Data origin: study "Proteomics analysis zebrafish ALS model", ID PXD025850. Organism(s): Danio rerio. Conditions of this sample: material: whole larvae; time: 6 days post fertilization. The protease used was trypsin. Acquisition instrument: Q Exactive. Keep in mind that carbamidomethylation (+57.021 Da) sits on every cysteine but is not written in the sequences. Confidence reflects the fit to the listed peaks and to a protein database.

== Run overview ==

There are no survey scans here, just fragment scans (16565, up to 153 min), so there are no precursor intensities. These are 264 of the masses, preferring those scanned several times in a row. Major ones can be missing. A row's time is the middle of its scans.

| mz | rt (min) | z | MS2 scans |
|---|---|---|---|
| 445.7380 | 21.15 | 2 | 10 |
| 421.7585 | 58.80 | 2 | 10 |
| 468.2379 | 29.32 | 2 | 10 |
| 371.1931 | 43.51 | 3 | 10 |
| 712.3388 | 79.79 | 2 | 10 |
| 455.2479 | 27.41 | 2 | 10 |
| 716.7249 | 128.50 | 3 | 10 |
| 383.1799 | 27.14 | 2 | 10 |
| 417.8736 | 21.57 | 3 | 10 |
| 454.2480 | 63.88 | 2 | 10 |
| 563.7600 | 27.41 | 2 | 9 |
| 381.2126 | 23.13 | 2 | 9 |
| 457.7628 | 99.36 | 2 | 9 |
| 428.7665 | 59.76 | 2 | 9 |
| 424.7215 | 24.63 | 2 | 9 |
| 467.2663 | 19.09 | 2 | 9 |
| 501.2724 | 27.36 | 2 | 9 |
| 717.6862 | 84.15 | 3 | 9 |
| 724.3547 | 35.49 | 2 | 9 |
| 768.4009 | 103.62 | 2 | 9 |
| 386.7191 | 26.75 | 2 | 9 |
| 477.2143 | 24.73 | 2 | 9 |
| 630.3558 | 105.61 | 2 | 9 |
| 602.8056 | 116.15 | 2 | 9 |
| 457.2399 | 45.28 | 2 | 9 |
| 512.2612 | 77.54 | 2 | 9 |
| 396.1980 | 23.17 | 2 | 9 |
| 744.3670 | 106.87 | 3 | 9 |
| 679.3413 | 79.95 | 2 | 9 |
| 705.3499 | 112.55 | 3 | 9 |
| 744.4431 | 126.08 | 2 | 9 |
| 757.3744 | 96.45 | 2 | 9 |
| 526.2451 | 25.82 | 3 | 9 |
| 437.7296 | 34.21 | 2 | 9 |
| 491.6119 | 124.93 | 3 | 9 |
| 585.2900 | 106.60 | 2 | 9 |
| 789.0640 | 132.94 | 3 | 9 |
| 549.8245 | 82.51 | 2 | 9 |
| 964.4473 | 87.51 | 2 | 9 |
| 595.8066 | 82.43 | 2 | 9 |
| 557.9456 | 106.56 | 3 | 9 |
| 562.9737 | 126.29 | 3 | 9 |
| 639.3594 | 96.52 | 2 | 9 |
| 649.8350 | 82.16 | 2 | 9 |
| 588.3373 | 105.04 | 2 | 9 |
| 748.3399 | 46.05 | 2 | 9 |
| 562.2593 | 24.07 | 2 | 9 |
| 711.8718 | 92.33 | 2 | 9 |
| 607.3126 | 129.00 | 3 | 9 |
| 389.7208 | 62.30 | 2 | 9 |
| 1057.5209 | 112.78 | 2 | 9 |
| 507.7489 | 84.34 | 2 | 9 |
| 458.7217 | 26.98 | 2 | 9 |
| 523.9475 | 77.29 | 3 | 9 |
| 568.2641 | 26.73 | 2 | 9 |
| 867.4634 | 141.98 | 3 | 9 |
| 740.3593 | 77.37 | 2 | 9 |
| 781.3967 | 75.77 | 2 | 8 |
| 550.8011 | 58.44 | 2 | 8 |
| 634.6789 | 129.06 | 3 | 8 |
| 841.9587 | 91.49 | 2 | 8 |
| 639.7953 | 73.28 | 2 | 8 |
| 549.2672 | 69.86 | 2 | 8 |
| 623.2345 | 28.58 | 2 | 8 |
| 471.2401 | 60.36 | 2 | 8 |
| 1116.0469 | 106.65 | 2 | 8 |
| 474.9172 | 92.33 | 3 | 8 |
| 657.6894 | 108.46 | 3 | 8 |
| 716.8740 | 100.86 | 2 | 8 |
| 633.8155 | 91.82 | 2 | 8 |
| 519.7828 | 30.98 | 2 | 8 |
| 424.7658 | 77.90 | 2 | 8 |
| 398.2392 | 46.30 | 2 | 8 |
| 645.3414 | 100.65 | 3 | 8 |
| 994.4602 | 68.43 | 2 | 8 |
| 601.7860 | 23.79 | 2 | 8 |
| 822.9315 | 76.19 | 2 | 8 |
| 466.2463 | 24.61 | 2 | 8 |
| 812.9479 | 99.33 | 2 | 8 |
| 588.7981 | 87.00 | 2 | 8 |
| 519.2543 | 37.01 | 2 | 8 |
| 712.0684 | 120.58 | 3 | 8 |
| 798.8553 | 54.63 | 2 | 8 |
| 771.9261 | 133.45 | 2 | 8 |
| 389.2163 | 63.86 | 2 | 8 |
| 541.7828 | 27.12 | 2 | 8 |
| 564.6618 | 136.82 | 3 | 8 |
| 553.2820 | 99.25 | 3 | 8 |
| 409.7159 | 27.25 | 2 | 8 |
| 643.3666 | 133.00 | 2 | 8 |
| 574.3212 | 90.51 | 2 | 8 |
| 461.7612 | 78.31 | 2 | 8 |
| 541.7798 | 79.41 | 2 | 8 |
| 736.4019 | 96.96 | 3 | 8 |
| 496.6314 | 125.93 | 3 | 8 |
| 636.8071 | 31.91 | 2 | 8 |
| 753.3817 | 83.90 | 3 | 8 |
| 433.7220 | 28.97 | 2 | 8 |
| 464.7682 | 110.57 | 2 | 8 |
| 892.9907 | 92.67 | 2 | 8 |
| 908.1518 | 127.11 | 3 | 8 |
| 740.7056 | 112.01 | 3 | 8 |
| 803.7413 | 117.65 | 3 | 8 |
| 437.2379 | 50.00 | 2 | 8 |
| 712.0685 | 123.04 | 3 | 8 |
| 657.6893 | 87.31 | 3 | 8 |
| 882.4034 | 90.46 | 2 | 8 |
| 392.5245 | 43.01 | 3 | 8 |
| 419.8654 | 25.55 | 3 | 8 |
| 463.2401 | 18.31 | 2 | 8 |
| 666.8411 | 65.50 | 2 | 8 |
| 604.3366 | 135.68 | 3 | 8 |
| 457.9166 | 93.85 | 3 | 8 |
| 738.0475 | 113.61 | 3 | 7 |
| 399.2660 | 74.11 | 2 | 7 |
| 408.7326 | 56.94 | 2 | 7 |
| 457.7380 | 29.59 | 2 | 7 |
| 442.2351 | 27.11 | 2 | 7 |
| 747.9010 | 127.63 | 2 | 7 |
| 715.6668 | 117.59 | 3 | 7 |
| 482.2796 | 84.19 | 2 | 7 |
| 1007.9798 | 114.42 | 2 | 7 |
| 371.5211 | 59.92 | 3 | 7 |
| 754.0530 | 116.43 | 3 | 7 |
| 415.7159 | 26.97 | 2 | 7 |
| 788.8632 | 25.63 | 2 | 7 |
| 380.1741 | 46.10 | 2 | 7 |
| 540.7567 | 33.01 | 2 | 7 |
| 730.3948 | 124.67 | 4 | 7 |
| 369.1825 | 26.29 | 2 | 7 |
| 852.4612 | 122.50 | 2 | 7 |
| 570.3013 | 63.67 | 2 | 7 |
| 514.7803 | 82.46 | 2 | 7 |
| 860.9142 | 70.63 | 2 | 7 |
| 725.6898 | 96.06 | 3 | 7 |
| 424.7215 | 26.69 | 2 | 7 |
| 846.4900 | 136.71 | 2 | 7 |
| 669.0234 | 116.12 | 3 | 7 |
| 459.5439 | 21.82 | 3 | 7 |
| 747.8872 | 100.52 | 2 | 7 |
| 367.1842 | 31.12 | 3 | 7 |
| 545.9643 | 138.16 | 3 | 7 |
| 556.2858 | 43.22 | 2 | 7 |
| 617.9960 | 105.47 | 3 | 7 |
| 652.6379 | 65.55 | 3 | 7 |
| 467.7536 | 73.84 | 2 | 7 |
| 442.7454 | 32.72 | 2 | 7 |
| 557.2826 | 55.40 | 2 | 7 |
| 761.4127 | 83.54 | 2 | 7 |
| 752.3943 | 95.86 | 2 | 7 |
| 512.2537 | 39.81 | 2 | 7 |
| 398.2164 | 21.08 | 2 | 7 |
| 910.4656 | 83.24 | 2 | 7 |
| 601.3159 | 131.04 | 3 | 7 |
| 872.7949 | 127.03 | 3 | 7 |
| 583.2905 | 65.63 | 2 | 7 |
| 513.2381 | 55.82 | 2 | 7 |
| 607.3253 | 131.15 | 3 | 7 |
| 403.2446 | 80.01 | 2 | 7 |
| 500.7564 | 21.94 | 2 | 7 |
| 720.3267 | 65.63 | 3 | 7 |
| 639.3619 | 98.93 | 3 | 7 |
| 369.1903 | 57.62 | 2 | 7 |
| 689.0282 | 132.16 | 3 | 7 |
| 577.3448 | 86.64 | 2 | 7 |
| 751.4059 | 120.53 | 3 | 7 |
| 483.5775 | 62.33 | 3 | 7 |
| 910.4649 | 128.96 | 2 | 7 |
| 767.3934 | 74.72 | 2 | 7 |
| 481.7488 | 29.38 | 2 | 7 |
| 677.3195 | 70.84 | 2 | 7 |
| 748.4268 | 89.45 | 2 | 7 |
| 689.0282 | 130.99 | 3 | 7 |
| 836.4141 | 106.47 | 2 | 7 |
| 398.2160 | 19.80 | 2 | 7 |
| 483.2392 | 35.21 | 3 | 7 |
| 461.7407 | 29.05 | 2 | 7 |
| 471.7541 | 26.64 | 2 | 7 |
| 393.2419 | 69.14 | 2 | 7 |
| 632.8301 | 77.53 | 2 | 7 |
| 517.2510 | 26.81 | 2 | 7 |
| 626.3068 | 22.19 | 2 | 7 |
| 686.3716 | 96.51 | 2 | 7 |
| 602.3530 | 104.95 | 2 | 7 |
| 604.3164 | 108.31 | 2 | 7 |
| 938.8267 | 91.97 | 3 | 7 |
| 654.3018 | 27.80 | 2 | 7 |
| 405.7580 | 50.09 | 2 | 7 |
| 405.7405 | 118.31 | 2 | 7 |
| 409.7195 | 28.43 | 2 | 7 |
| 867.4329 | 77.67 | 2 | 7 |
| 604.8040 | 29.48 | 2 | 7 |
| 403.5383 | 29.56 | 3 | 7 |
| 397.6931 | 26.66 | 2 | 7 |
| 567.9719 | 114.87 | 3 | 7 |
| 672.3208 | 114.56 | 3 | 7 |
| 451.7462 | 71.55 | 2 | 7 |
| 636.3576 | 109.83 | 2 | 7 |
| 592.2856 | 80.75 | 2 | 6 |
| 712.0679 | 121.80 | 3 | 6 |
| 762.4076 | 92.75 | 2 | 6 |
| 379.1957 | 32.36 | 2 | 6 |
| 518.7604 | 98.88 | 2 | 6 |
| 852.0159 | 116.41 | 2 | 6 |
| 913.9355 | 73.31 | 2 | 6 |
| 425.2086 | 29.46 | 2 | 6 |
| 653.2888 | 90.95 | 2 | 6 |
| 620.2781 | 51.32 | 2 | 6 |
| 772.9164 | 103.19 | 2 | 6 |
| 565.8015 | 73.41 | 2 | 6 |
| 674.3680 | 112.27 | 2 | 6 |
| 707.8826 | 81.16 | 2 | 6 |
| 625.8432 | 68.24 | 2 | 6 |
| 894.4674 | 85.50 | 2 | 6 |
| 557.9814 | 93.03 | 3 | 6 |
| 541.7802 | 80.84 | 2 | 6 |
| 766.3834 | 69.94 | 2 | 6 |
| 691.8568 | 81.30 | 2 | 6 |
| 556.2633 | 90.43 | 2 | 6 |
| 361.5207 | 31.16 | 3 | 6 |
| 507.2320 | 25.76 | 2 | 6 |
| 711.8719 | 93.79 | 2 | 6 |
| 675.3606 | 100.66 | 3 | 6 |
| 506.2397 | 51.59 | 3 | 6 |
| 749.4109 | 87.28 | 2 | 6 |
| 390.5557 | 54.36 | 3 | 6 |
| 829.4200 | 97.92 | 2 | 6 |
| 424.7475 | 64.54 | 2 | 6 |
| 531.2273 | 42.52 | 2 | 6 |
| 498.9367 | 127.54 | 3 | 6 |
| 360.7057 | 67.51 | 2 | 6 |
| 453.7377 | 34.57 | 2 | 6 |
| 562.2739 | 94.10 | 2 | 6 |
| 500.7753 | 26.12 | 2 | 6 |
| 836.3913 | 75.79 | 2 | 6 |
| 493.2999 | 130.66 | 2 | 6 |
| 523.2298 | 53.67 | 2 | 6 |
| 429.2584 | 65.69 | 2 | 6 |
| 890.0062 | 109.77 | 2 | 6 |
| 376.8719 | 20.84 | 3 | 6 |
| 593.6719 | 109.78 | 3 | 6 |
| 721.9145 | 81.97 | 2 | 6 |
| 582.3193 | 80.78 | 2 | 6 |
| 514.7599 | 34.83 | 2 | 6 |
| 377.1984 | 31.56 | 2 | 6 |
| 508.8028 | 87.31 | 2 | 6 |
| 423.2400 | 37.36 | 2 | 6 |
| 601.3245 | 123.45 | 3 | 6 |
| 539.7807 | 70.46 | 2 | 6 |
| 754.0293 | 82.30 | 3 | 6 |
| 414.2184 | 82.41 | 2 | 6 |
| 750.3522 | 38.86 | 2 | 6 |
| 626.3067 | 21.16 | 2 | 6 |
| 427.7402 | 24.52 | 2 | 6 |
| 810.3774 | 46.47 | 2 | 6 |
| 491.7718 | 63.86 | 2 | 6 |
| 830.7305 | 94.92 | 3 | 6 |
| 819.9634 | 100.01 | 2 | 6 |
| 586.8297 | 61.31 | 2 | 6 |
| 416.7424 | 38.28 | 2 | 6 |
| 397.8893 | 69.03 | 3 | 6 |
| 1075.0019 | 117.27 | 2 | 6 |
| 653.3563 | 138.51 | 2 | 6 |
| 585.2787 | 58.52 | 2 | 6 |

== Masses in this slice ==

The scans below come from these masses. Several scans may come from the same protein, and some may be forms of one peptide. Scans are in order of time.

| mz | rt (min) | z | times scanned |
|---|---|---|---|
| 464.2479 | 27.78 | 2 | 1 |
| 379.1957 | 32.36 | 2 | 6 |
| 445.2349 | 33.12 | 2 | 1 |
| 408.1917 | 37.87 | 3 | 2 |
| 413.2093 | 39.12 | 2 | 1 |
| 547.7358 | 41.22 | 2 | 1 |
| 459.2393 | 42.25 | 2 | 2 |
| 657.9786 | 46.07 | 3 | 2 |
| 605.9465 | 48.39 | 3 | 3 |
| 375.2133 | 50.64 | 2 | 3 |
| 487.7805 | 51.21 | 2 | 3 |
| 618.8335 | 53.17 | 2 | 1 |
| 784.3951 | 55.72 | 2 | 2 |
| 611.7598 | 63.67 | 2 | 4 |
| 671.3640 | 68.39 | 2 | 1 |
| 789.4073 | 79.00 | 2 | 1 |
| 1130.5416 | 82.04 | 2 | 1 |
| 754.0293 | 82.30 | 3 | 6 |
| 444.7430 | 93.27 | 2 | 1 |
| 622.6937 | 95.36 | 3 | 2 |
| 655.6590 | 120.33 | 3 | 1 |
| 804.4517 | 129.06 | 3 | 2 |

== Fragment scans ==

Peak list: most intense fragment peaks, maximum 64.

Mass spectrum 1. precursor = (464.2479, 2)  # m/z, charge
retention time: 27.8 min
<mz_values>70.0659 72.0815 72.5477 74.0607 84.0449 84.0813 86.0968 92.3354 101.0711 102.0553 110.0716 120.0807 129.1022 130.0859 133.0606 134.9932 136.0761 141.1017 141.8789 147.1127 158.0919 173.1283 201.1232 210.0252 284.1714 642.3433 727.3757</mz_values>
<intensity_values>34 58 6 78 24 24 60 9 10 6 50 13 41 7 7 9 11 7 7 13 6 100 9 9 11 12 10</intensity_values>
Ion assignments:
| m/z | ion |
|---|---|
| 147.1127 | y1 +K |
| 284.1714 | y2 +H |
| 727.3757 | y6 |
| 201.1232 | b2 +TV |
| 129.1022 | y1-H2O |
| 130.0859 | y1-NH3 |
| 74.0607 | a1 |
| 173.1283 | a2 |
| 72.0815 | imm(V) |
| 84.0813 | imm(K-NH3) |
| 86.0968 | imm(L/I) |
| 110.0716 | imm(H) |
Interpretation: TVTNDIHK 0.90
Protein: Dystroglycan 1 (dag1, Q8JHU7)

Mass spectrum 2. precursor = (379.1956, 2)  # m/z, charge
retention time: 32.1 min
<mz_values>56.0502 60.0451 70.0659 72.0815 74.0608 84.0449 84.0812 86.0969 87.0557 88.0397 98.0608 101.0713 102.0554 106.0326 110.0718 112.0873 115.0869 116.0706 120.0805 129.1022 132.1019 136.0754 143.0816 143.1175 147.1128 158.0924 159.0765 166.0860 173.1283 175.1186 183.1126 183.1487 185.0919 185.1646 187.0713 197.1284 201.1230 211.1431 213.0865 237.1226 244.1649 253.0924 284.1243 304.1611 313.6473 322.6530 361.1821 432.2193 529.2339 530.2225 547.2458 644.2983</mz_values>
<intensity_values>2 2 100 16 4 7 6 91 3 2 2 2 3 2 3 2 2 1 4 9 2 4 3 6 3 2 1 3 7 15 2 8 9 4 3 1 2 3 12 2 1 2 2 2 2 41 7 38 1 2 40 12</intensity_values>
Ion assignments:
| m/z | ion |
|---|---|
| 175.1186 | y1 +R |
| 304.1611 | y2 +E |
| 361.1821 | y3 +G |
| 432.2193 | y4 +A |
| 547.2458 | y5 +D |
| 644.2983 | y6 +P |
| 322.6530 | y6²⁺ |
| 211.1431 | b2 +LP |
| 158.0924 | y1-NH3 |
| 529.2339 | y5-H2O |
| 530.2225 | y5-NH3 |
| 313.6473 | y6-H2O²⁺ |
| 183.1487 | a2 |
| 159.0765 | internal DA-CO |
| 185.0919 | internal PD-CO |
| 187.0713 | internal DA |
| 213.0865 | internal PD |
| 284.1243 | internal PDA |
| 70.0659 | imm(P) |
| 84.0449 | imm(E-H2O) |
| 86.0969 | imm(L/I) |
| 88.0397 | imm(D) |
| 102.0554 | imm(E) |
| 112.0873 | imm(R-NH3) |
Interpretation: LPDAGER 0.99
Protein: Basigin (bsg, A0A0R4ICR8)

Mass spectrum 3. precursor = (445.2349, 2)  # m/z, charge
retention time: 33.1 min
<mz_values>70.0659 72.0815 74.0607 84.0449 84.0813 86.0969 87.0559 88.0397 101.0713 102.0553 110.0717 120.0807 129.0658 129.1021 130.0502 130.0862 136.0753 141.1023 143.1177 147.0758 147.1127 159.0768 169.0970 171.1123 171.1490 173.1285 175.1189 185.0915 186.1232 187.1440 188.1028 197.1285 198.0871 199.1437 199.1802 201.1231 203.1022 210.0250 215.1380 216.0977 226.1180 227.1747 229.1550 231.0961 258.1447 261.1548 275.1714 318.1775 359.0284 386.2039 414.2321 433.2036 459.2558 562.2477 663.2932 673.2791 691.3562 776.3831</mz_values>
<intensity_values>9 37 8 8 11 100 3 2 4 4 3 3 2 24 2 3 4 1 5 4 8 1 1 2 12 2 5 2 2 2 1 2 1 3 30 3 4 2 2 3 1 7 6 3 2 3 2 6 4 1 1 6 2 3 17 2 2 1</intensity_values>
Ion assignments:
| m/z | ion |
|---|---|
| 147.1127 | y1 +K |
| 261.1548 | y2 +N |
| 318.1775 | y3 +G |
| 433.2036 | y4 +D |
| 562.2477 | y5 +E |
| 663.2932 | y6 +T |
| 776.3831 | y7 +L |
| 227.1747 | b2 +LL |
| 129.1021 | y1-H2O |
| 130.0862 | y1-NH3 |
| 199.1802 | a2 |
| 187.1440 | internal LT-CO |
| 197.1285 | internal LT-H2O |
| 203.1022 | internal TE-CO |
| 215.1380 | internal LT |
| 231.0961 | internal TE |
| 74.0607 | imm(T) |
| 84.0449 | imm(E-H2O) |
| 84.0813 | imm(K-NH3) |
| 86.0969 | imm(L/I) |
| 87.0559 | imm(N) |
| 88.0397 | imm(D) |
| 102.0553 | imm(E) |
Interpretation: LLTEDGNK 0.99
Protein: 26S proteasome non-ATPase regulatory subunit 2 (psmd2, Q6PHK7)

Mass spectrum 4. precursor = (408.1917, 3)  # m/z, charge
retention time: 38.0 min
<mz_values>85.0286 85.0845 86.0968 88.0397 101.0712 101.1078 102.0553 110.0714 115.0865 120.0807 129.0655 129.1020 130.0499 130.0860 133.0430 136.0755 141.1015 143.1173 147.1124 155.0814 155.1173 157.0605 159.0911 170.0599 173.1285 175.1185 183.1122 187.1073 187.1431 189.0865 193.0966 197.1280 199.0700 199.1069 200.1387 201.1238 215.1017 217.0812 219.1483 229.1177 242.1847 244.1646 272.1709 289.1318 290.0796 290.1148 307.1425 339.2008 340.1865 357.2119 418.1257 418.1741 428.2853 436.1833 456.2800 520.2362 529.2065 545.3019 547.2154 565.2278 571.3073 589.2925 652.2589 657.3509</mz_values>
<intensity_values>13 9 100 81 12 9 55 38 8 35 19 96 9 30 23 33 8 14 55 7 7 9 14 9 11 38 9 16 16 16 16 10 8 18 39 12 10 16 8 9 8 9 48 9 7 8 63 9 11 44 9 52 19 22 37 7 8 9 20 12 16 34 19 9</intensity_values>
Ion assignments:
| m/z | ion |
|---|---|
| 147.1124 | y1 +K |
| 307.1425 | y2 +C |
| 436.1833 | y3 +E |
| 565.2278 | y4 +E |
| 652.2589 | y5 +S |
| 242.1847 | b2 +KL |
| 357.2119 | b3 +D |
| 456.2800 | b4 +V |
| 571.3073 | b5 +D |
| 129.1020 | y1-H2O |
| 130.0860 | y1-NH3 |
| 289.1318 | y2-H2O |
| 290.1148 | y2-NH3 |
| 418.1741 | y3-H2O |
| 547.2154 | y4-H2O |
| 339.2008 | b3-H2O |
| 340.1865 | b3-NH3 |
| 101.1078 | a1 |
| 428.2853 | a4 |
| 86.0968 | imm(L/I) |
| 88.0397 | imm(D) |
| 102.0553 | imm(E) |
| 133.0430 | imm(C(cam)) |
Interpretation: KLDVDSEECK 0.99
Protein: Elongation factor 1-gamma (eef1g, Q6PE25)

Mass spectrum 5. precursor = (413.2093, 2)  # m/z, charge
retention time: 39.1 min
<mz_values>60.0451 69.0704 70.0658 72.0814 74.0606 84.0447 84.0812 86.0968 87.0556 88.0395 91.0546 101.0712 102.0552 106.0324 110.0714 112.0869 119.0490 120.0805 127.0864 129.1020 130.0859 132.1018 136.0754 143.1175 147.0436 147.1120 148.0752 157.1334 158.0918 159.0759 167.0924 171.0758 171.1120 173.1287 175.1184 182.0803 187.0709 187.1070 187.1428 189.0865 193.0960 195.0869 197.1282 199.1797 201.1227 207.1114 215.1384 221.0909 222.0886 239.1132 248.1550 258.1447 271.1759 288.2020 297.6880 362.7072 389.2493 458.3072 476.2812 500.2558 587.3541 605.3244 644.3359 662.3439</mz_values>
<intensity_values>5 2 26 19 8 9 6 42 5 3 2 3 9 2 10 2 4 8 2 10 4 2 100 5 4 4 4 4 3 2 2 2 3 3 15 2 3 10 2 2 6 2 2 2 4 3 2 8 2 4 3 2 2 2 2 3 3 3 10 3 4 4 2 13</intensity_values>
Ion assignments:
| m/z | ion |
|---|---|
| 175.1184 | y1 +R |
| 288.2020 | y2 +L |
| 389.2493 | y3 +T |
| 476.2812 | y4 +S |
| 605.3244 | y5 +E |
| 662.3439 | y6 +G |
| 221.0909 | b2 +YG |
| 158.0918 | y1-NH3 |
| 271.1759 | y2-NH3 |
| 644.3359 | y6-H2O |
| 193.0960 | a2 |
| 159.0759 | internal GE-CO |
| 171.0758 | internal ST-H2O |
| 187.0709 | internal GE |
| 187.1428 | internal TL-CO |
| 189.0865 | internal ST |
| 197.1282 | internal TL-H2O |
| 215.1384 | internal TL |
| 60.0451 | imm(S) |
| 74.0606 | imm(T) |
| 84.0447 | imm(E-H2O) |
| 86.0968 | imm(L/I) |
| 102.0552 | imm(E) |
| 112.0869 | imm(R-NH3) |
| 136.0754 | imm(Y) |
Interpretation: YGESTLR 0.99
Protein: 26S proteasome non-ATPase regulatory subunit 2 (psmd2, Q6PHK7)

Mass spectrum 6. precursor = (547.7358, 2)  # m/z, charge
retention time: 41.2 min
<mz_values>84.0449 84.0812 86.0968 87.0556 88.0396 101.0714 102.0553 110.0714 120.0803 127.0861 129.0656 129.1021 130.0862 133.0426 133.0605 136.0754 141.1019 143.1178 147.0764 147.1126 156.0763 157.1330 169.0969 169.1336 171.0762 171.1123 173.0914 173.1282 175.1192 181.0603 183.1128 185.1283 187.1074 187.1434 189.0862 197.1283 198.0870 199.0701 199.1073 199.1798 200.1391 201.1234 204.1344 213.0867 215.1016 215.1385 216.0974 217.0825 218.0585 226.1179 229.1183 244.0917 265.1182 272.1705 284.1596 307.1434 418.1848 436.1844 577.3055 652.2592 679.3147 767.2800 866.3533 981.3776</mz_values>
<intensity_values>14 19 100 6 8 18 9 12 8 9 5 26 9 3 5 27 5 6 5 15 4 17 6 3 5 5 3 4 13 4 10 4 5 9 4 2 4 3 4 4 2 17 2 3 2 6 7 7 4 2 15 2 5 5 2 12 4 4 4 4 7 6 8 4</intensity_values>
Relative to scan 4, the neutral mass is about 128.10 Da lighter. Shared peaks include that scan's y1, y2, y3 and y5. Shifted by that mass: that scan's b3 to 229.1183 (b2 here).
Ion assignments:
| m/z | ion |
|---|---|
| 147.1126 | y1 +K |
| 307.1434 | y2 +C |
| 436.1844 | y3 +E |
| 652.2592 | y5 +SE |
| 767.2800 | y6 +D |
| 866.3533 | y7 +V |
| 981.3776 | y8 +D |
| 229.1183 | b2 +LD |
| 129.1021 | y1-H2O |
| 130.0862 | y1-NH3 |
| 201.1234 | a2 |
| 84.0449 | imm(E-H2O) |
| 84.0812 | imm(K-NH3) |
| 86.0968 | imm(L/I) |
| 88.0396 | imm(D) |
| 102.0553 | imm(E) |
| 133.0426 | imm(C(cam)) |
Interpretation: LDVDSEECK 0.99
Protein: Elongation factor 1-gamma (eef1g, Q6PE25)

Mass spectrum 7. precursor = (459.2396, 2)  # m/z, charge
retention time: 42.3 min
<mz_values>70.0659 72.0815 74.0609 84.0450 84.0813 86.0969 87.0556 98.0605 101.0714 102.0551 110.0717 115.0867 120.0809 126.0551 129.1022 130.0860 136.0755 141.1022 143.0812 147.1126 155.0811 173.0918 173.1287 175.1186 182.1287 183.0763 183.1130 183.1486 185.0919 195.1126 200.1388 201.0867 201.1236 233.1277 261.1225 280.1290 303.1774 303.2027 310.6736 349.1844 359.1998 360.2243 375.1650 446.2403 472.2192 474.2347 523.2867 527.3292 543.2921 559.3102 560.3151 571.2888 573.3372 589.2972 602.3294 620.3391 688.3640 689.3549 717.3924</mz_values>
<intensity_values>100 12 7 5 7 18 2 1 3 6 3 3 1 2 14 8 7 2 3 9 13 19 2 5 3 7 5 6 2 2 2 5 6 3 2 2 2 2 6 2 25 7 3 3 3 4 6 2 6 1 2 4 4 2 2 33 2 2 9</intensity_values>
Ion assignments:
| m/z | ion |
|---|---|
| 147.1126 | y1 +K |
| 303.2027 | y3 +GV |
| 360.2243 | y4 +G |
| 523.2867 | y5 +Y |
| 620.3391 | y6 +P |
| 310.6736 | y6²⁺ |
| 717.3924 | y7 +P |
| 359.1998 | y7²⁺ |
| 201.0867 | b2 +EA |
| 129.1022 | y1-H2O |
| 130.0860 | y1-NH3 |
| 183.0763 | b2-H2O |
| 280.1290 | b3-H2O |
| 102.0551 | a1 |
| 173.0918 | a2 |
| 195.1126 | internal PP |
| 233.1277 | internal PY-CO |
| 261.1225 | internal PY |
| 375.1650 | internal PYGG |
| 472.2192 | internal PPYGG |
| 474.2347 | internal PYGGV |
| 571.2888 | internal PPYGGV |
| 70.0659 | imm(P) |
| 72.0815 | imm(V) |
| 84.0450 | imm(E-H2O) |
| 84.0813 | imm(K-NH3) |
| 136.0755 | imm(Y) |
Interpretation: EAPPYGGVK 0.99
Protein: Acetyl-CoA acetyltransferase, mitochondrial (acat1, Q6AZA0)

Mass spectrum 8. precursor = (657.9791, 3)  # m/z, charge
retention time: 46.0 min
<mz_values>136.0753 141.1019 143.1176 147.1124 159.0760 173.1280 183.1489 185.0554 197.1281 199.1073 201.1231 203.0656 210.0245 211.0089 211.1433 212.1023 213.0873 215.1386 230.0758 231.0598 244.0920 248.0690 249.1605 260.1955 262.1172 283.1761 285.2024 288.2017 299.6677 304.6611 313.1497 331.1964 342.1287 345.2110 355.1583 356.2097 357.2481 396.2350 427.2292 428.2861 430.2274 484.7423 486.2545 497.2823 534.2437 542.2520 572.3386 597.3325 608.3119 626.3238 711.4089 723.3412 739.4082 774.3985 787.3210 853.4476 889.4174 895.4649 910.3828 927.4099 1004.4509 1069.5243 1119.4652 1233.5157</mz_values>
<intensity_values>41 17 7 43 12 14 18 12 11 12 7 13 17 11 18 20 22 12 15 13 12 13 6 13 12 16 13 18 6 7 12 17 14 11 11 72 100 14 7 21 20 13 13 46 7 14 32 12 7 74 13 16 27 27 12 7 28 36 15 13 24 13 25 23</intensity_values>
Ion assignments:
| m/z | ion |
|---|---|
| 147.1124 | y1 +K |
| 260.1955 | y2 +L |
| 357.2481 | y3 +P |
| 428.2861 | y4 +A |
| 572.3386 | y6 +GS |
| 774.3985 | y8 +DS |
| 889.4174 | y9 +D |
| 1004.4509 | y10 +D |
| 1233.5157 | y12 +ND |
| 285.2024 | b2 +RK |
| 497.2823 | b4 +PD |
| 626.3238 | b5 +E |
| 739.4082 | b6 +I |
| 853.4476 | b7 +N |
| 427.2292 | b7²⁺ |
| 484.7423 | b8²⁺ +D |
| 542.2520 | b9²⁺ +D |
| 249.1605 | y5-H2O²⁺ |
| 787.3210 | y15-NH3²⁺ |
| 608.3119 | b5-H2O |
| 304.6611 | b5-H2O²⁺ |
| 711.4089 | a6 |
| 159.0760 | internal SA |
| 183.1489 | internal PL-CO |
| 185.0554 | internal DS-H2O |
| 203.0656 | internal DS |
| 211.1433 | internal PL |
| 213.0873 | internal PD |
| 230.0758 | internal ND |
| 231.0598 | internal DD |
| 313.1497 | internal GSAP |
| 342.1287 | internal PDE |
Interpretation: RKPDEINDDDDSGSAPLK 0.99
Protein: Basigin (bsg, A0A0R4ICR8)

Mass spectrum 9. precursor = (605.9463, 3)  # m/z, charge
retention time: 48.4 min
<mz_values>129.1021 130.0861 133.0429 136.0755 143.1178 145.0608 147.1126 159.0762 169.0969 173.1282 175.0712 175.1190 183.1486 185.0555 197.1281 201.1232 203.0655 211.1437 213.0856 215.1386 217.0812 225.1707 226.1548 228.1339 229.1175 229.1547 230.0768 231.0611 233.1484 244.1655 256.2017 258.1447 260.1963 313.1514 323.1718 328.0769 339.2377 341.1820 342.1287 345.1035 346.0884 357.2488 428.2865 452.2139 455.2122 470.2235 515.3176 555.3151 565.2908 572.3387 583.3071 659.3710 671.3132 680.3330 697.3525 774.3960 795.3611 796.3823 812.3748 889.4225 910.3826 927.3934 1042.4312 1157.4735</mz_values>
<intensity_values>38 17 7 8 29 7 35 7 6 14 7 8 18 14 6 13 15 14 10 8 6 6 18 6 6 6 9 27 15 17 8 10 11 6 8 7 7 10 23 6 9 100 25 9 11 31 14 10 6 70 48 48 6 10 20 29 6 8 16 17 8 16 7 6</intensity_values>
Relative to scan 8, the neutral mass is about 156.10 Da lighter. Shared peaks include that scan's y1, y2, y3, y4, y6, y8 and y9. Moved by the same mass: scan 8's b4 to 341.1820 (b3 here), b5 to 470.2235 (b4 here), b6 to 583.3071 (b5 here), b7 to 697.3525 (b6 here).
Ion assignments:
| m/z | ion |
|---|---|
| 147.1126 | y1 +K |
| 260.1963 | y2 +L |
| 357.2488 | y3 +P |
| 428.2865 | y4 +A |
| 515.3176 | y5 +S |
| 572.3387 | y6 +G |
| 659.3710 | y7 +S |
| 774.3960 | y8 +D |
| 889.4225 | y9 +D |
| 226.1548 | b2 +KP |
| 341.1820 | b3 +D |
| 470.2235 | b4 +E |
| 583.3071 | b5 +I |
| 697.3525 | b6 +N |
| 812.3748 | b7 +D |
| 1042.4312 | b9 +DD |
| 129.1021 | y1-H2O |
| 130.0861 | y1-NH3 |
| 339.2377 | y3-H2O |
| 555.3151 | y6-NH3 |
| 323.1718 | b3-H2O |
| 452.2139 | b4-H2O |
| 565.2908 | b5-H2O |
| 910.3826 | b8-NH3 |
| 145.0608 | internal SG |
| 159.0762 | internal SA |
| 169.0969 | internal AP |
| 175.0712 | internal DS-CO |
| 183.1486 | internal PL-CO |
| 185.0555 | internal DS-H2O |
| 203.0655 | internal DS |
| 211.1437 | internal PL |
| 213.0856 | internal PD |
| 228.1339 | internal IN |
| 230.0768 | internal ND |
| 231.0611 | internal DD |
| 313.1514 | internal GSAP |
| 342.1287 | internal PDE |
| 345.1035 | internal NDD |
| 346.0884 | internal DDD |
| 455.2122 | internal PDEI |
Interpretation: KPDEINDDDDSGSAPLK 0.99
Protein: Basigin (bsg, A0A0R4ICR8)

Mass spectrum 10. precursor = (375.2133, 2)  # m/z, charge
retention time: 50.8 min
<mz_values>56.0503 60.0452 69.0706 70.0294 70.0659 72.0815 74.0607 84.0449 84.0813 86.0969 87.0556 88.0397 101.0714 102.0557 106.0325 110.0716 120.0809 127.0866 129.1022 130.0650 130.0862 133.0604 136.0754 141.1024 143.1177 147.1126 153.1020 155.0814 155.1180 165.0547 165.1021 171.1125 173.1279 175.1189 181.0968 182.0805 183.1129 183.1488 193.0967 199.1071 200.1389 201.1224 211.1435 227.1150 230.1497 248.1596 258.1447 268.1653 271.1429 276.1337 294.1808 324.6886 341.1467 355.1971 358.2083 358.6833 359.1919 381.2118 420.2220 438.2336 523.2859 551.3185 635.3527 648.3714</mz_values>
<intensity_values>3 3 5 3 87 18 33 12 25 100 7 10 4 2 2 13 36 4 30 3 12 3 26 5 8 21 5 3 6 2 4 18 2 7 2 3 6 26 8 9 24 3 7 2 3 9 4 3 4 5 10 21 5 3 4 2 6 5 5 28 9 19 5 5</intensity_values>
Ion assignments:
| m/z | ion |
|---|---|
| 147.1126 | y1 +K |
| 294.1808 | y2 +F |
| 381.2118 | y3 +S |
| 438.2336 | y4 +G |
| 551.3185 | y5 +I |
| 648.3714 | y6 +P |
| 324.6886 | y6²⁺ |
| 199.1071 | b2 +TP |
| 129.1022 | y1-H2O |
| 130.0862 | y1-NH3 |
| 420.2220 | y4-H2O |
| 181.0968 | b2-H2O |
| 74.0607 | a1 |
| 171.1125 | a2 |
| 183.1488 | internal PI-CO |
| 211.1435 | internal PI |
| 258.1447 | internal IGS |
| 268.1653 | internal PIG |
| 355.1971 | internal PIGS |
| 60.0452 | imm(S) |
| 70.0659 | imm(P) |
| 84.0813 | imm(K-NH3) |
| 86.0969 | imm(L/I) |
| 120.0809 | imm(F) |
Interpretation: TPIGSFK 0.99
Protein: Acetyl-CoA acetyltransferase, mitochondrial (acat1, Q6AZA0)

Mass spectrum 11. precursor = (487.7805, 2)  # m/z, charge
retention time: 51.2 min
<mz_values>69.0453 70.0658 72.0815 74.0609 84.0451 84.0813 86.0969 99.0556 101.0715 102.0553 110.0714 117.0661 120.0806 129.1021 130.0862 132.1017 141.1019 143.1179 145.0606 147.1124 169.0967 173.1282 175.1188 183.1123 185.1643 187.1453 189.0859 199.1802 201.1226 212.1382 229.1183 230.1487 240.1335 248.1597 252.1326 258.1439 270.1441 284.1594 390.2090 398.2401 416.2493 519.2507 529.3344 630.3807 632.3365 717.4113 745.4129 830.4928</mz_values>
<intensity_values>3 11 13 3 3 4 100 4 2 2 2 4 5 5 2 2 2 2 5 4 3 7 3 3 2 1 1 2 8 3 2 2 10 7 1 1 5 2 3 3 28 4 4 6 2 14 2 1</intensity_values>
Ion assignments:
| m/z | ion |
|---|---|
| 147.1124 | y1 +K |
| 248.1597 | y2 +T |
| 416.2493 | y4 +PA |
| 529.3344 | y5 +L |
| 630.3807 | y6 +T |
| 717.4113 | y7 +S |
| 830.4928 | y8 +L |
| 145.0606 | b2 +GS |
| 258.1439 | b3 +L |
| 129.1021 | y1-H2O |
| 130.0862 | y1-NH3 |
| 398.2401 | y4-H2O |
| 240.1335 | b3-H2O |
| 117.0661 | a2 |
| 230.1487 | a3 |
| 141.1019 | internal PA-CO |
| 169.0967 | internal PA |
| 173.1282 | internal SL-CO |
| 183.1123 | internal SL-H2O |
| 189.0859 | internal ST |
| 201.1226 | internal SL |
| 252.1326 | internal PAT-H2O |
| 270.1441 | internal PAT |
| 70.0658 | imm(P) |
| 74.0609 | imm(T) |
| 84.0813 | imm(K-NH3) |
| 86.0969 | imm(L/I) |
Interpretation: GSLSTLPATK 0.99
Protein: Acetyl-CoA acetyltransferase, mitochondrial (acat1, Q6AZA0)

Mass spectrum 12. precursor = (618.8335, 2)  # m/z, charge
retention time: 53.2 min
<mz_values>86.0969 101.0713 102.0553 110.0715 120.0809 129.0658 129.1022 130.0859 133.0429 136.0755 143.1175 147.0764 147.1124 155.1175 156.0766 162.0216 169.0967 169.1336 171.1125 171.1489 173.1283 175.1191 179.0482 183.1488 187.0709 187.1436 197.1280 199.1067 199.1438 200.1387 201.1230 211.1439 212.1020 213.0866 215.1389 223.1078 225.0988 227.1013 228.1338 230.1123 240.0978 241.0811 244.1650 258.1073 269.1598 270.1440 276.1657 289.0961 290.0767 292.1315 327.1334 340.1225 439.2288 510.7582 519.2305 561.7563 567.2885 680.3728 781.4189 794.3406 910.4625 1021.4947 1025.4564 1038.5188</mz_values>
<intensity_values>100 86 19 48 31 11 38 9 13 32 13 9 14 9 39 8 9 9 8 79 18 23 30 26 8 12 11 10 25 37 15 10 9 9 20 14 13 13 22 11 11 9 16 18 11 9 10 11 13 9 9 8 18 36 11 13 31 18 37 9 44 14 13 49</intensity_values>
Ion assignments:
| m/z | ion |
|---|---|
| 175.1191 | y1 +R |
| 276.1657 | y2 +T |
| 439.2288 | y3 +Y |
| 567.2885 | y4 +Q |
| 680.3728 | y5 +I |
| 781.4189 | y6 +T |
| 910.4625 | y7 +E |
| 1038.5188 | y8 +Q |
| 199.1438 | b2 +VV |
| 1021.4947 | y8-NH3 |
| 510.7582 | y8-H2O²⁺ |
| 171.1489 | a2 |
| 86.0969 | imm(L/I) |
| 101.0713 | imm(Q) |
| 102.0553 | imm(E) |
| 136.0755 | imm(Y) |
Interpretation: VVQETIQYTR 0.99
Protein: Zgc:85777 (zgc:85777, Q6NWF0)

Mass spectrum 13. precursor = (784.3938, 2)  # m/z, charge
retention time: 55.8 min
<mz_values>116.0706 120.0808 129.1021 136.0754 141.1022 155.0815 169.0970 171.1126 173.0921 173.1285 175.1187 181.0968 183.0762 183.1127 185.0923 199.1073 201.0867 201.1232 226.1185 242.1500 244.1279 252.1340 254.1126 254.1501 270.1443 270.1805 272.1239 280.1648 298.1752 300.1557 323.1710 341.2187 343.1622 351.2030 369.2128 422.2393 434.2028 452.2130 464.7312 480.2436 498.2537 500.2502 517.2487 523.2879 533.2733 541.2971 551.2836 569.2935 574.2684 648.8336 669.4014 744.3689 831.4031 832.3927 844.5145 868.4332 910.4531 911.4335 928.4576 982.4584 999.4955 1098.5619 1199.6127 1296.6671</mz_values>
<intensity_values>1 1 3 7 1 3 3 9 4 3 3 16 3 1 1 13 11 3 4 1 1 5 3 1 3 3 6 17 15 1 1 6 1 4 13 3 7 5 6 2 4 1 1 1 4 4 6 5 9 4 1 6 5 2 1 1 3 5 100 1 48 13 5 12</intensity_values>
Ion assignments:
| m/z | ion |
|---|---|
| 175.1187 | y1 +R |
| 517.2487 | y6 |
| 574.2684 | y7 +G |
| 744.3689 | y9 +GL |
| 831.4031 | y10 +S |
| 928.4576 | y11 +P |
| 464.7312 | y11²⁺ |
| 999.4955 | y12 +A |
| 500.2502 | y12²⁺ |
| 1098.5619 | y13 +V |
| 1199.6127 | y14 +T |
| 1296.6671 | y15 +P |
| 648.8336 | y15²⁺ |
| 201.0867 | b2 +EA |
| 272.1239 | b3 +A |
| 569.2935 | b6 +PTV |
| 910.4531 | y11-H2O |
| 911.4335 | y11-NH3 |
| 982.4584 | y12-NH3 |
| 183.0762 | b2-H2O |
| 254.1126 | b3-H2O |
| 452.2130 | b5-H2O |
| 551.2836 | b6-H2O |
| 173.0921 | a2 |
| 244.1279 | a3 |
| 541.2971 | a6 |
| 141.1022 | internal AP-CO |
| 169.0970 | internal AP |
| 171.1126 | internal VA |
| 173.1285 | internal TV-CO |
| 181.0968 | internal PT-H2O |
| 183.1127 | internal TV-H2O |
| 185.0923 | internal PS |
| 199.1073 | internal PT |
| 201.1232 | internal TV |
| 252.1340 | internal APT-H2O |
| 270.1443 | internal APT |
| 280.1648 | internal PTV-H2O |
| 298.1752 | internal PTV |
| 369.2128 | internal APTV |
Interpretation: EAAPTVAPSGLGGGGGNR 0.99
Protein: Contactin-3 (cntn2, Q9W675)

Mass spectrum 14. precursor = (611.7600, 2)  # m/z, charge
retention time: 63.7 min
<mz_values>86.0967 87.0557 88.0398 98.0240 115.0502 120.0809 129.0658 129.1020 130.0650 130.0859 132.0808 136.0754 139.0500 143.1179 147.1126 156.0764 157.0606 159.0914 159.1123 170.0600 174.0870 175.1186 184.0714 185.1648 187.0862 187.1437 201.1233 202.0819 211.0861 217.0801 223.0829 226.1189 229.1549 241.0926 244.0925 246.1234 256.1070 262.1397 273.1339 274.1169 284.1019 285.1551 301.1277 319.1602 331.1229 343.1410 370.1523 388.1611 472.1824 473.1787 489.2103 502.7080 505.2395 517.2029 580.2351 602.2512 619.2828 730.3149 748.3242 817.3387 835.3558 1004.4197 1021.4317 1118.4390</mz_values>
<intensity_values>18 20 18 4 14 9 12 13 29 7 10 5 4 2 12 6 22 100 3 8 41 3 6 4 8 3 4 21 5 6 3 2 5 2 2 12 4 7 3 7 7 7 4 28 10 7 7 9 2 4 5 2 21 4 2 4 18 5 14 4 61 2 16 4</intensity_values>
Ion assignments:
| m/z | ion |
|---|---|
| 147.1126 | y1 +K |
| 262.1397 | y2 +D |
| 319.1602 | y3 +G |
| 505.2395 | y4 +W |
| 619.2828 | y5 +N |
| 748.3242 | y6 +E |
| 835.3558 | y7 +S |
| 1021.4317 | y8 +W |
| 202.0819 | b2 +NS |
| 388.1611 | b3 +W |
| 129.1020 | y1-H2O |
| 130.0859 | y1-NH3 |
| 602.2512 | y5-NH3 |
| 730.3149 | y6-H2O |
| 817.3387 | y7-H2O |
| 502.7080 | y8-NH3²⁺ |
| 184.0714 | b2-H2O |
| 370.1523 | b3-H2O |
| 87.0557 | a1 |
| 174.0870 | a2 |
| 217.0801 | internal SE |
| 244.0925 | internal EN |
| 246.1234 | internal SW-CO |
| 256.1070 | internal SW-H2O |
| 273.1339 | internal NW-CO |
| 274.1169 | internal SW |
| 301.1277 | internal NW |
| 331.1229 | internal SEN |
| 473.1787 | internal NWGD |
| 517.2029 | internal WSEN |
| 88.0398 | imm(D) |
| 159.0914 | imm(W) |
Interpretation: NSWSENWGDK 0.99
Protein: Cathepsin La isoform X1 (ctsla, A0A8M2BCJ2)

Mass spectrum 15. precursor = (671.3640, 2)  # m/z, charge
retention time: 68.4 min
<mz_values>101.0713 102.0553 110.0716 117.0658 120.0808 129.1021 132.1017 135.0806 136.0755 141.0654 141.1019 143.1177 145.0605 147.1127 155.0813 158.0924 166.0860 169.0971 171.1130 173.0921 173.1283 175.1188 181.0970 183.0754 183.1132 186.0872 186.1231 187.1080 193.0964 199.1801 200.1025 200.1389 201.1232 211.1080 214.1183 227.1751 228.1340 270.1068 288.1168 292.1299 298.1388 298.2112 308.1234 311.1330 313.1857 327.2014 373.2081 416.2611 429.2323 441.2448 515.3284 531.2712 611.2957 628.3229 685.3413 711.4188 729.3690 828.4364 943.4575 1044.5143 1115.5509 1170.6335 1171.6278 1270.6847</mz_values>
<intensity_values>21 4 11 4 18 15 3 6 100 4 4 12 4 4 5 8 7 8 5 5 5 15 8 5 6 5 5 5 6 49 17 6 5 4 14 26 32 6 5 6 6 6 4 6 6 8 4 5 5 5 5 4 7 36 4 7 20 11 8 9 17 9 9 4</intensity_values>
Ion assignments:
| m/z | ion |
|---|---|
| 175.1188 | y1 +R |
| 531.2712 | y4 +PVC |
| 628.3229 | y5 +P |
| 729.3690 | y6 +T |
| 828.4364 | y7 +V |
| 943.4575 | y8 +D |
| 1044.5143 | y9 +T |
| 1115.5509 | y10 +A |
| 227.1751 | b2 +LI |
| 298.2112 | b3 +A |
| 158.0924 | y1-NH3 |
| 611.2957 | y5-NH3 |
| 199.1801 | a2 |
| 270.1068 | internal ATD-H2O |
| 288.1168 | internal ATD |
Interpretation: LIATDVTPPVCR 0.99
Protein: Si:ch211-113d11.5 (si:ch211-113d11.5, A0A140LH96)

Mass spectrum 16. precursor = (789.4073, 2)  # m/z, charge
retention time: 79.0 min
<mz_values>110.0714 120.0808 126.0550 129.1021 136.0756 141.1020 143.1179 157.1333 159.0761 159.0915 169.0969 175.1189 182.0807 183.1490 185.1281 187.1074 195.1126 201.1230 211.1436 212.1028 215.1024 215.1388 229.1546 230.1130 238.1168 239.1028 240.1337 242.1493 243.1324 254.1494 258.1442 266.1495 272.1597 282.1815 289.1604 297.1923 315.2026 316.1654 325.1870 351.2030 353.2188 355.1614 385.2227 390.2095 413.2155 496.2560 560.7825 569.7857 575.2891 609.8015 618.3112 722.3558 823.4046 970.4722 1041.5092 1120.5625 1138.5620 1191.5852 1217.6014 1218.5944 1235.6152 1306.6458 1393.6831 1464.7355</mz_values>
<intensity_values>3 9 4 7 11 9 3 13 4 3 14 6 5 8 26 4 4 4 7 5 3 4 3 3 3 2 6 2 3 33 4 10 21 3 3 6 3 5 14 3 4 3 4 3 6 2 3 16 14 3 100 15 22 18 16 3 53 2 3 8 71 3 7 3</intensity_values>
Ion assignments:
| m/z | ion |
|---|---|
| 175.1189 | y1 +R |
| 289.1604 | y2 +N |
| 390.2095 | y3 +T |
| 575.2891 | y5 +GQ |
| 722.3558 | y6 +F |
| 823.4046 | y7 +T |
| 970.4722 | y8 +F |
| 1041.5092 | y9 +A |
| 1138.5620 | y10 +P |
| 569.7857 | y10²⁺ |
| 1235.6152 | y11 +P |
| 618.3112 | y11²⁺ |
| 1306.6458 | y12 +A |
| 1393.6831 | y13 +S |
| 185.1281 | b2 +IA |
| 272.1597 | b3 +S |
| 560.7825 | y10-H2O²⁺ |
| 1217.6014 | y11-H2O |
| 1218.5944 | y11-NH3 |
| 609.8015 | y11-NH3²⁺ |
| 254.1494 | b3-H2O |
| 325.1870 | b4-H2O |
| 157.1333 | a2 |
| 141.1020 | internal AP-CO |
| 159.0761 | internal AS |
| 169.0969 | internal AP |
| 195.1126 | internal PP |
| 212.1028 | internal QT-H2O |
| 230.1130 | internal QT |
| 266.1495 | internal APP |
| 316.1654 | internal PAF |
| 413.2155 | internal PPAF |
| 120.0808 | imm(F) |
Interpretation: IASAPPAFTFGQTNR 0.99
Protein: Elongation factor 1-gamma (eef1g, Q6PE25)

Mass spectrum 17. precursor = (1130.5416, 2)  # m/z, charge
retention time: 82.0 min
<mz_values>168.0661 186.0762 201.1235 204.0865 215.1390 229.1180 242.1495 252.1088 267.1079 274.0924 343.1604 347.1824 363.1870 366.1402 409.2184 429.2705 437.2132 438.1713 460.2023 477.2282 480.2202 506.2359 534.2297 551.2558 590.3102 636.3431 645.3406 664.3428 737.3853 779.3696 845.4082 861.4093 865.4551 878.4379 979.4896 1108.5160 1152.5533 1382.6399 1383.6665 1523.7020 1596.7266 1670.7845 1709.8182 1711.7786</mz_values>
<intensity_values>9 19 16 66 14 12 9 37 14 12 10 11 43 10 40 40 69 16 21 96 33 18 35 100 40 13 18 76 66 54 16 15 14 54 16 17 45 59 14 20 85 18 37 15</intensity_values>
Ion assignments:
| m/z | ion |
|---|---|
| 363.1870 | y3 +SEK |
| 477.2282 | y4 +N |
| 590.3102 | y5 +I |
| 737.3853 | y6 +F |
| 865.4551 | y7 +Q |
| 1152.5533 | y10 +GTE |
| 1382.6399 | y12 +TE |
| 1596.7266 | y14 +DV |
| 1709.8182 | y15 +I |
| 437.2132 | b4 |
| 551.2558 | b5 +N |
| 664.3428 | b6 +I |
| 779.3696 | b7 +D |
| 878.4379 | b8 +V |
| 979.4896 | b9 +T |
| 1108.5160 | b10 +E |
| 1523.7020 | b14 |
| 1670.7845 | b15 +F |
| 460.2023 | y4-NH3 |
| 534.2297 | b5-NH3 |
| 861.4093 | b8-NH3 |
| 409.2184 | a4 |
| 636.3431 | a6 |
| 201.1235 | internal VT |
| 229.1180 | internal ID |
| 252.1088 | internal HN |
| 267.1079 | internal EH |
| 343.1604 | internal NID |
| 438.1713 | internal GEHN |
| 480.2202 | internal HNID |
Interpretation: LGEHNIDVTEGTEQFINSEK 0.99
Protein: trypsin (prss1, Q561Z7)

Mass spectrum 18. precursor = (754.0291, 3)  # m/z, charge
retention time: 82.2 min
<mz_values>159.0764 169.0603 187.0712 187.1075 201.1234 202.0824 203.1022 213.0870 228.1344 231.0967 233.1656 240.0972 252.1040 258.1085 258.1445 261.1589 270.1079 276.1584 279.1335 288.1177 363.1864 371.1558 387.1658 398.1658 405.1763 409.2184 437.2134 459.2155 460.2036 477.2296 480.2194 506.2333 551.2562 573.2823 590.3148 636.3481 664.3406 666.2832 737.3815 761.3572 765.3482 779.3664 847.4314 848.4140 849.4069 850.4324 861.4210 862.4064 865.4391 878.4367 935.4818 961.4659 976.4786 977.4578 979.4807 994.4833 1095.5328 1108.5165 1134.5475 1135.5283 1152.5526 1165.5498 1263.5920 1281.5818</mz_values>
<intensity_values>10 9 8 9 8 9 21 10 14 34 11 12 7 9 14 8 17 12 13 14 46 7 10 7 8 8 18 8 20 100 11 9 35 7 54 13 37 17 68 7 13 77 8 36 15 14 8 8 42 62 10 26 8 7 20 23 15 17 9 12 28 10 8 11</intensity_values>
Same neutral mass as scan 17, in a different charge state and at about the same time. Recurring here: that scan's b9, b10, y3, y4, y5, y6, y7 and y10.
Ion assignments:
| m/z | ion |
|---|---|
| 276.1584 | y2 +EK |
| 363.1864 | y3 +S |
| 477.2296 | y4 +N |
| 590.3148 | y5 +I |
| 737.3815 | y6 +F |
| 865.4391 | y7 +Q |
| 994.4833 | y8 +E |
| 1095.5328 | y9 +T |
| 1152.5526 | y10 +G |
| 437.2134 | b4 |
| 551.2562 | b5 +N |
| 664.3406 | b6 +I |
| 779.3664 | b7 +D |
| 878.4367 | b8 +V |
| 979.4807 | b9 +T |
| 1108.5165 | b10 +E |
| 1165.5498 | b11 +G |
| 258.1445 | y2-H2O |
| 459.2155 | y4-H2O |
| 460.2036 | y4-NH3 |
| 573.2823 | y5-NH3 |
| 847.4314 | y7-H2O |
| 848.4140 | y7-NH3 |
| 976.4786 | y8-H2O |
| 977.4578 | y8-NH3 |
| 1134.5475 | y10-H2O |
| 1135.5283 | y10-NH3 |
| 1263.5920 | y11-H2O |
| 761.3572 | b7-H2O |
| 961.4659 | b9-H2O |
| 409.2184 | a4 |
| 636.3481 | a6 |
| 159.0764 | internal GT |
| 169.0603 | internal GE-H2O |
| 187.0712 | internal GE |
| 201.1234 | internal VT |
| 202.0824 | internal NS |
| 203.1022 | internal TE-CO |
| 213.0870 | internal TE-H2O |
| 228.1344 | internal NI |
| 231.0967 | internal TE |
| 233.1656 | internal FI-CO |
| 240.0972 | internal EQ-H2O |
| 258.1085 | internal EQ |
| 261.1589 | internal FI |
| 270.1079 | internal TEG-H2O |
| 288.1177 | internal TEG |
| 387.1658 | internal EQF-H2O |
| 405.1763 | internal EQF |
| 480.2194 | internal HNID |
Interpretation: LGEHNIDVTEGTEQFINSEK 0.99
Protein: trypsin (prss1, Q561Z7)

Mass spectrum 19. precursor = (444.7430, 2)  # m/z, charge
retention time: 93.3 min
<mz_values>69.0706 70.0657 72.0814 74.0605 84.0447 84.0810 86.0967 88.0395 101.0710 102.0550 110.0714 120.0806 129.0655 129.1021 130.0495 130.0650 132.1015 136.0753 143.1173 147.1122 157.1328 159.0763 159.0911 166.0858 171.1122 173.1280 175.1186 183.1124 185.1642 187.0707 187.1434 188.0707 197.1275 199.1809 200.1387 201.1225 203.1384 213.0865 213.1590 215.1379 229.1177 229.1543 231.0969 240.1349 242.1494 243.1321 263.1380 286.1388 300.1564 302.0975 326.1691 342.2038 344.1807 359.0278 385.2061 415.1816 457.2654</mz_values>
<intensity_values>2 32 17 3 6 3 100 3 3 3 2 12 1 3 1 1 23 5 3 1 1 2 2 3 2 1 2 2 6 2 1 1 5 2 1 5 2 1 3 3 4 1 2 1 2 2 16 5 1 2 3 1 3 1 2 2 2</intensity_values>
Ion assignments: none made
Interpretation: unidentified

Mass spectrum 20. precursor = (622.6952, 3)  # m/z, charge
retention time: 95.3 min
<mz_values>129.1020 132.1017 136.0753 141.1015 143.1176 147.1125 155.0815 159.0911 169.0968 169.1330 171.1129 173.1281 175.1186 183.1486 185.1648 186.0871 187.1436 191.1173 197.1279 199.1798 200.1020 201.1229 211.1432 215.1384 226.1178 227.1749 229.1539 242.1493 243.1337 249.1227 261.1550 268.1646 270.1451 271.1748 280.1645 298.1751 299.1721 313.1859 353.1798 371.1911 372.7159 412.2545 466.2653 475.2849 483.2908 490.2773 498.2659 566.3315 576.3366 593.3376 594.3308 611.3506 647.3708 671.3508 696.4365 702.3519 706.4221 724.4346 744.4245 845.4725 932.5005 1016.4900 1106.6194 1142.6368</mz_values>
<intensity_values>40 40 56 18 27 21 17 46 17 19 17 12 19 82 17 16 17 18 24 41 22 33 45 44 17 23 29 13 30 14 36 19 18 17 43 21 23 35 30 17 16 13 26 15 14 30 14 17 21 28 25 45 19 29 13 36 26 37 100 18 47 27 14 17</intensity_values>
Ion assignments:
| m/z | ion |
|---|---|
| 147.1125 | y1 +K |
| 261.1550 | y2 +N |
| 475.2849 | y4 +TI |
| 576.3366 | y5 +T |
| 647.3708 | y6 +A |
| 744.4245 | y7 +P |
| 372.7159 | y7²⁺ |
| 845.4725 | y8 +T |
| 932.5005 | y9 +S |
| 1142.6368 | y11 +PL |
| 200.1020 | b2 +QA |
| 313.1859 | b3 +L |
| 483.2908 | b5 +LG |
| 611.3506 | b7 +AG |
| 724.4346 | b8 +L |
| 129.1020 | y1-H2O |
| 466.2653 | b5-NH3 |
| 593.3376 | b7-H2O |
| 706.4221 | b8-H2O |
| 696.4365 | a8 |
| 186.0871 | internal GAG |
| 242.1493 | internal LGA |
| 268.1646 | internal GLP |
| 270.1451 | internal TPA |
| 280.1645 | internal PLS-H2O |
| 298.1751 | internal PLS |
| 299.1721 | internal LGAG |
| 371.1911 | internal TPAT |
Interpretation: QALLGAGLPLSTPATTINK 0.99
Protein: Acetyl-CoA acetyltransferase, mitochondrial (acat1, Q6AZA0)

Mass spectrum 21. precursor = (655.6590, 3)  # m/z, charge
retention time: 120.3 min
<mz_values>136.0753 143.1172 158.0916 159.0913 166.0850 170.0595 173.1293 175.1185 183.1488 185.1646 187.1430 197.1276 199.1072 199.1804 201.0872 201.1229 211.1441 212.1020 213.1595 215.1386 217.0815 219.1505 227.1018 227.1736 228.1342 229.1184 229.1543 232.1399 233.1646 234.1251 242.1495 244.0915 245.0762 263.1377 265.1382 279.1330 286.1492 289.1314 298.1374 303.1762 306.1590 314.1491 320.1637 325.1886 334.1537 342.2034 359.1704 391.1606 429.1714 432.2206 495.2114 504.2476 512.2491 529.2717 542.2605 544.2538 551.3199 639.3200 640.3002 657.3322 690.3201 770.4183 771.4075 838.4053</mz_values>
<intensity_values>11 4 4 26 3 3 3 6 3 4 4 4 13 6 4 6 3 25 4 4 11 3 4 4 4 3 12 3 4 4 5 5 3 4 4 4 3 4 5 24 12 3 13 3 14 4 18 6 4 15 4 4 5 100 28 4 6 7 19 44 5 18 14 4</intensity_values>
Ion assignments:
| m/z | ion |
|---|---|
| 175.1185 | y1 +R |
| 232.1399 | y2 +G |
| 303.1762 | y3 +A |
| 432.2206 | y4 +E |
| 529.2717 | y5 +P |
| 265.1382 | y5²⁺ |
| 657.3322 | y6 +Q |
| 770.4183 | y7 +I |
| 334.1537 | b2 +WF |
| 690.3201 | b5 +INE |
| 158.0916 | y1-NH3 |
| 286.1492 | y3-NH3 |
| 512.2491 | y5-NH3 |
| 639.3200 | y6-H2O |
| 640.3002 | y6-NH3 |
| 320.1637 | y6-H2O²⁺ |
| 544.2538 | b4-NH3 |
| 306.1590 | a2 |
| 199.1072 | internal PE-CO |
| 201.0872 | internal EA |
| 212.1020 | internal PN |
| 227.1018 | internal PE |
| 228.1342 | internal IN |
| 242.1495 | internal IQ |
| 244.0915 | internal NE |
| 298.1374 | internal PEA |
| 359.1704 | internal FPN |
| 391.1606 | internal NEF |
| 504.2476 | internal FINE |
| 159.0913 | imm(W) |
Interpretation: WFINEFPNFIQPEAGR 0.99
Protein: Contactin-3 (cntn2, Q9W675)

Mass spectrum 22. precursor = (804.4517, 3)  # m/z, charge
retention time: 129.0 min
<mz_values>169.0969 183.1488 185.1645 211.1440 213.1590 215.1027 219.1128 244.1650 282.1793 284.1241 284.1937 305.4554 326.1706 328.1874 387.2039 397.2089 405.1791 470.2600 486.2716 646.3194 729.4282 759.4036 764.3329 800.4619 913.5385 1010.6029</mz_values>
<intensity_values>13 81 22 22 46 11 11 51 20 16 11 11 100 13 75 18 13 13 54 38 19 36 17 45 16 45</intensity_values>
Ion assignments:
| m/z | ion |
|---|---|
| 244.1650 | y2 +PK |
| 729.4282 | y7 |
| 800.4619 | y8 +A |
| 913.5385 | y9 +I |
| 1010.6029 | y10 +P |
| 213.1590 | b2 +IV |
| 284.1937 | b3 +A |
| 759.4036 | b8 |
| 185.1645 | a2 |
| 282.1793 | internal API |
| 326.1706 | internal PID |
| 387.2039 | internal APAF |
| 397.2089 | internal APID |
| 405.1791 | internal AFAD |
| 486.2716 | internal PAFAV |
Interpretation: IVAFADAAVAPIDFPIAPAFAVPK 0.90
Protein: Acetyl-CoA acetyltransferase, mitochondrial (acat1, Q6AZA0)

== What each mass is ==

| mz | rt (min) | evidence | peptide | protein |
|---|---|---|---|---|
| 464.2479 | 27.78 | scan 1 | TVTNDIHK | dag1 |
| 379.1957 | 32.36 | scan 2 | LPDAGER | bsg |
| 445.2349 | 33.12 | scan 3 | LLTEDGNK | psmd2 |
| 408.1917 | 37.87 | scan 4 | KLDVDSEECK | eef1g |
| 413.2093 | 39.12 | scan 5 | YGESTLR | psmd2 |
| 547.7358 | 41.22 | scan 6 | LDVDSEECK | eef1g |
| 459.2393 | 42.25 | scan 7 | EAPPYGGVK | acat1 |
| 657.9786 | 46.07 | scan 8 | RKPDEINDDDDSGSAPLK | bsg |
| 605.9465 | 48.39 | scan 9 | KPDEINDDDDSGSAPLK | bsg |
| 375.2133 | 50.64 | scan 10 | TPIGSFK | acat1 |
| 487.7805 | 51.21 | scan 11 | GSLSTLPATK | acat1 |
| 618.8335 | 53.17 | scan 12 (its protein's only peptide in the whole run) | VVQETIQYTR | Zgc:85777 (Q6NWF0) (rests on one peptide) |
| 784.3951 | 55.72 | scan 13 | EAAPTVAPSGLGGGGGNR | cntn2 |
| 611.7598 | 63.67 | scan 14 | NSWSENWGDK | ctsla |
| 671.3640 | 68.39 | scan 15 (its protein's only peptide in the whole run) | LIATDVTPPVCR | si:ch211-113d11.5 (rests on one peptide) |
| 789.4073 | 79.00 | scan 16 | IASAPPAFTFGQTNR | eef1g |
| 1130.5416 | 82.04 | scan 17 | LGEHNIDVTEGTEQFINSEK | prss1 |
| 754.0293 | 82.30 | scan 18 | LGEHNIDVTEGTEQFINSEK | prss1 |
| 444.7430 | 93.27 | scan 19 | not assigned | - |
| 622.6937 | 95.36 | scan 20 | QALLGAGLPLSTPATTINK | acat1 |
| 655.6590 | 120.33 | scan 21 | WFINEFPNFIQPEAGR | cntn2 |
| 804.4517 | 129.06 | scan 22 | IVAFADAAVAPIDFPIAPAFAVPK | acat1 |

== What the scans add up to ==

- Scans 2, 8 and 9: 3 peptides of Basigin (bsg, A0A0R4ICR8). These scans cover residues 265-271 and 357-374 of its 392 residues.
- Scans 3 and 5: 2 peptides of 26S proteasome non-ATPase regulatory subunit 2 (psmd2, Q6PHK7). These scans cover residues 380-387 and 670-676 of its 897 residues.
- Scans 4, 6 and 16: 3 peptides of Elongation factor 1-gamma (eef1g, Q6PE25). These scans cover residues 31-45 and 406-415 of its 442 residues.
- Scans 7, 10, 11, 20 and 22: 5 peptides of Acetyl-CoA acetyltransferase, mitochondrial (acat1, Q6AZA0). These scans cover residues 43-59, 99-117, 159-167 and 305-328 of its 420 residues.
- Scans 13 and 21: 2 peptides of Contactin-3 (cntn2, Q9W675). These scans cover residues 165-180 and 708-725 of its 1040 residues.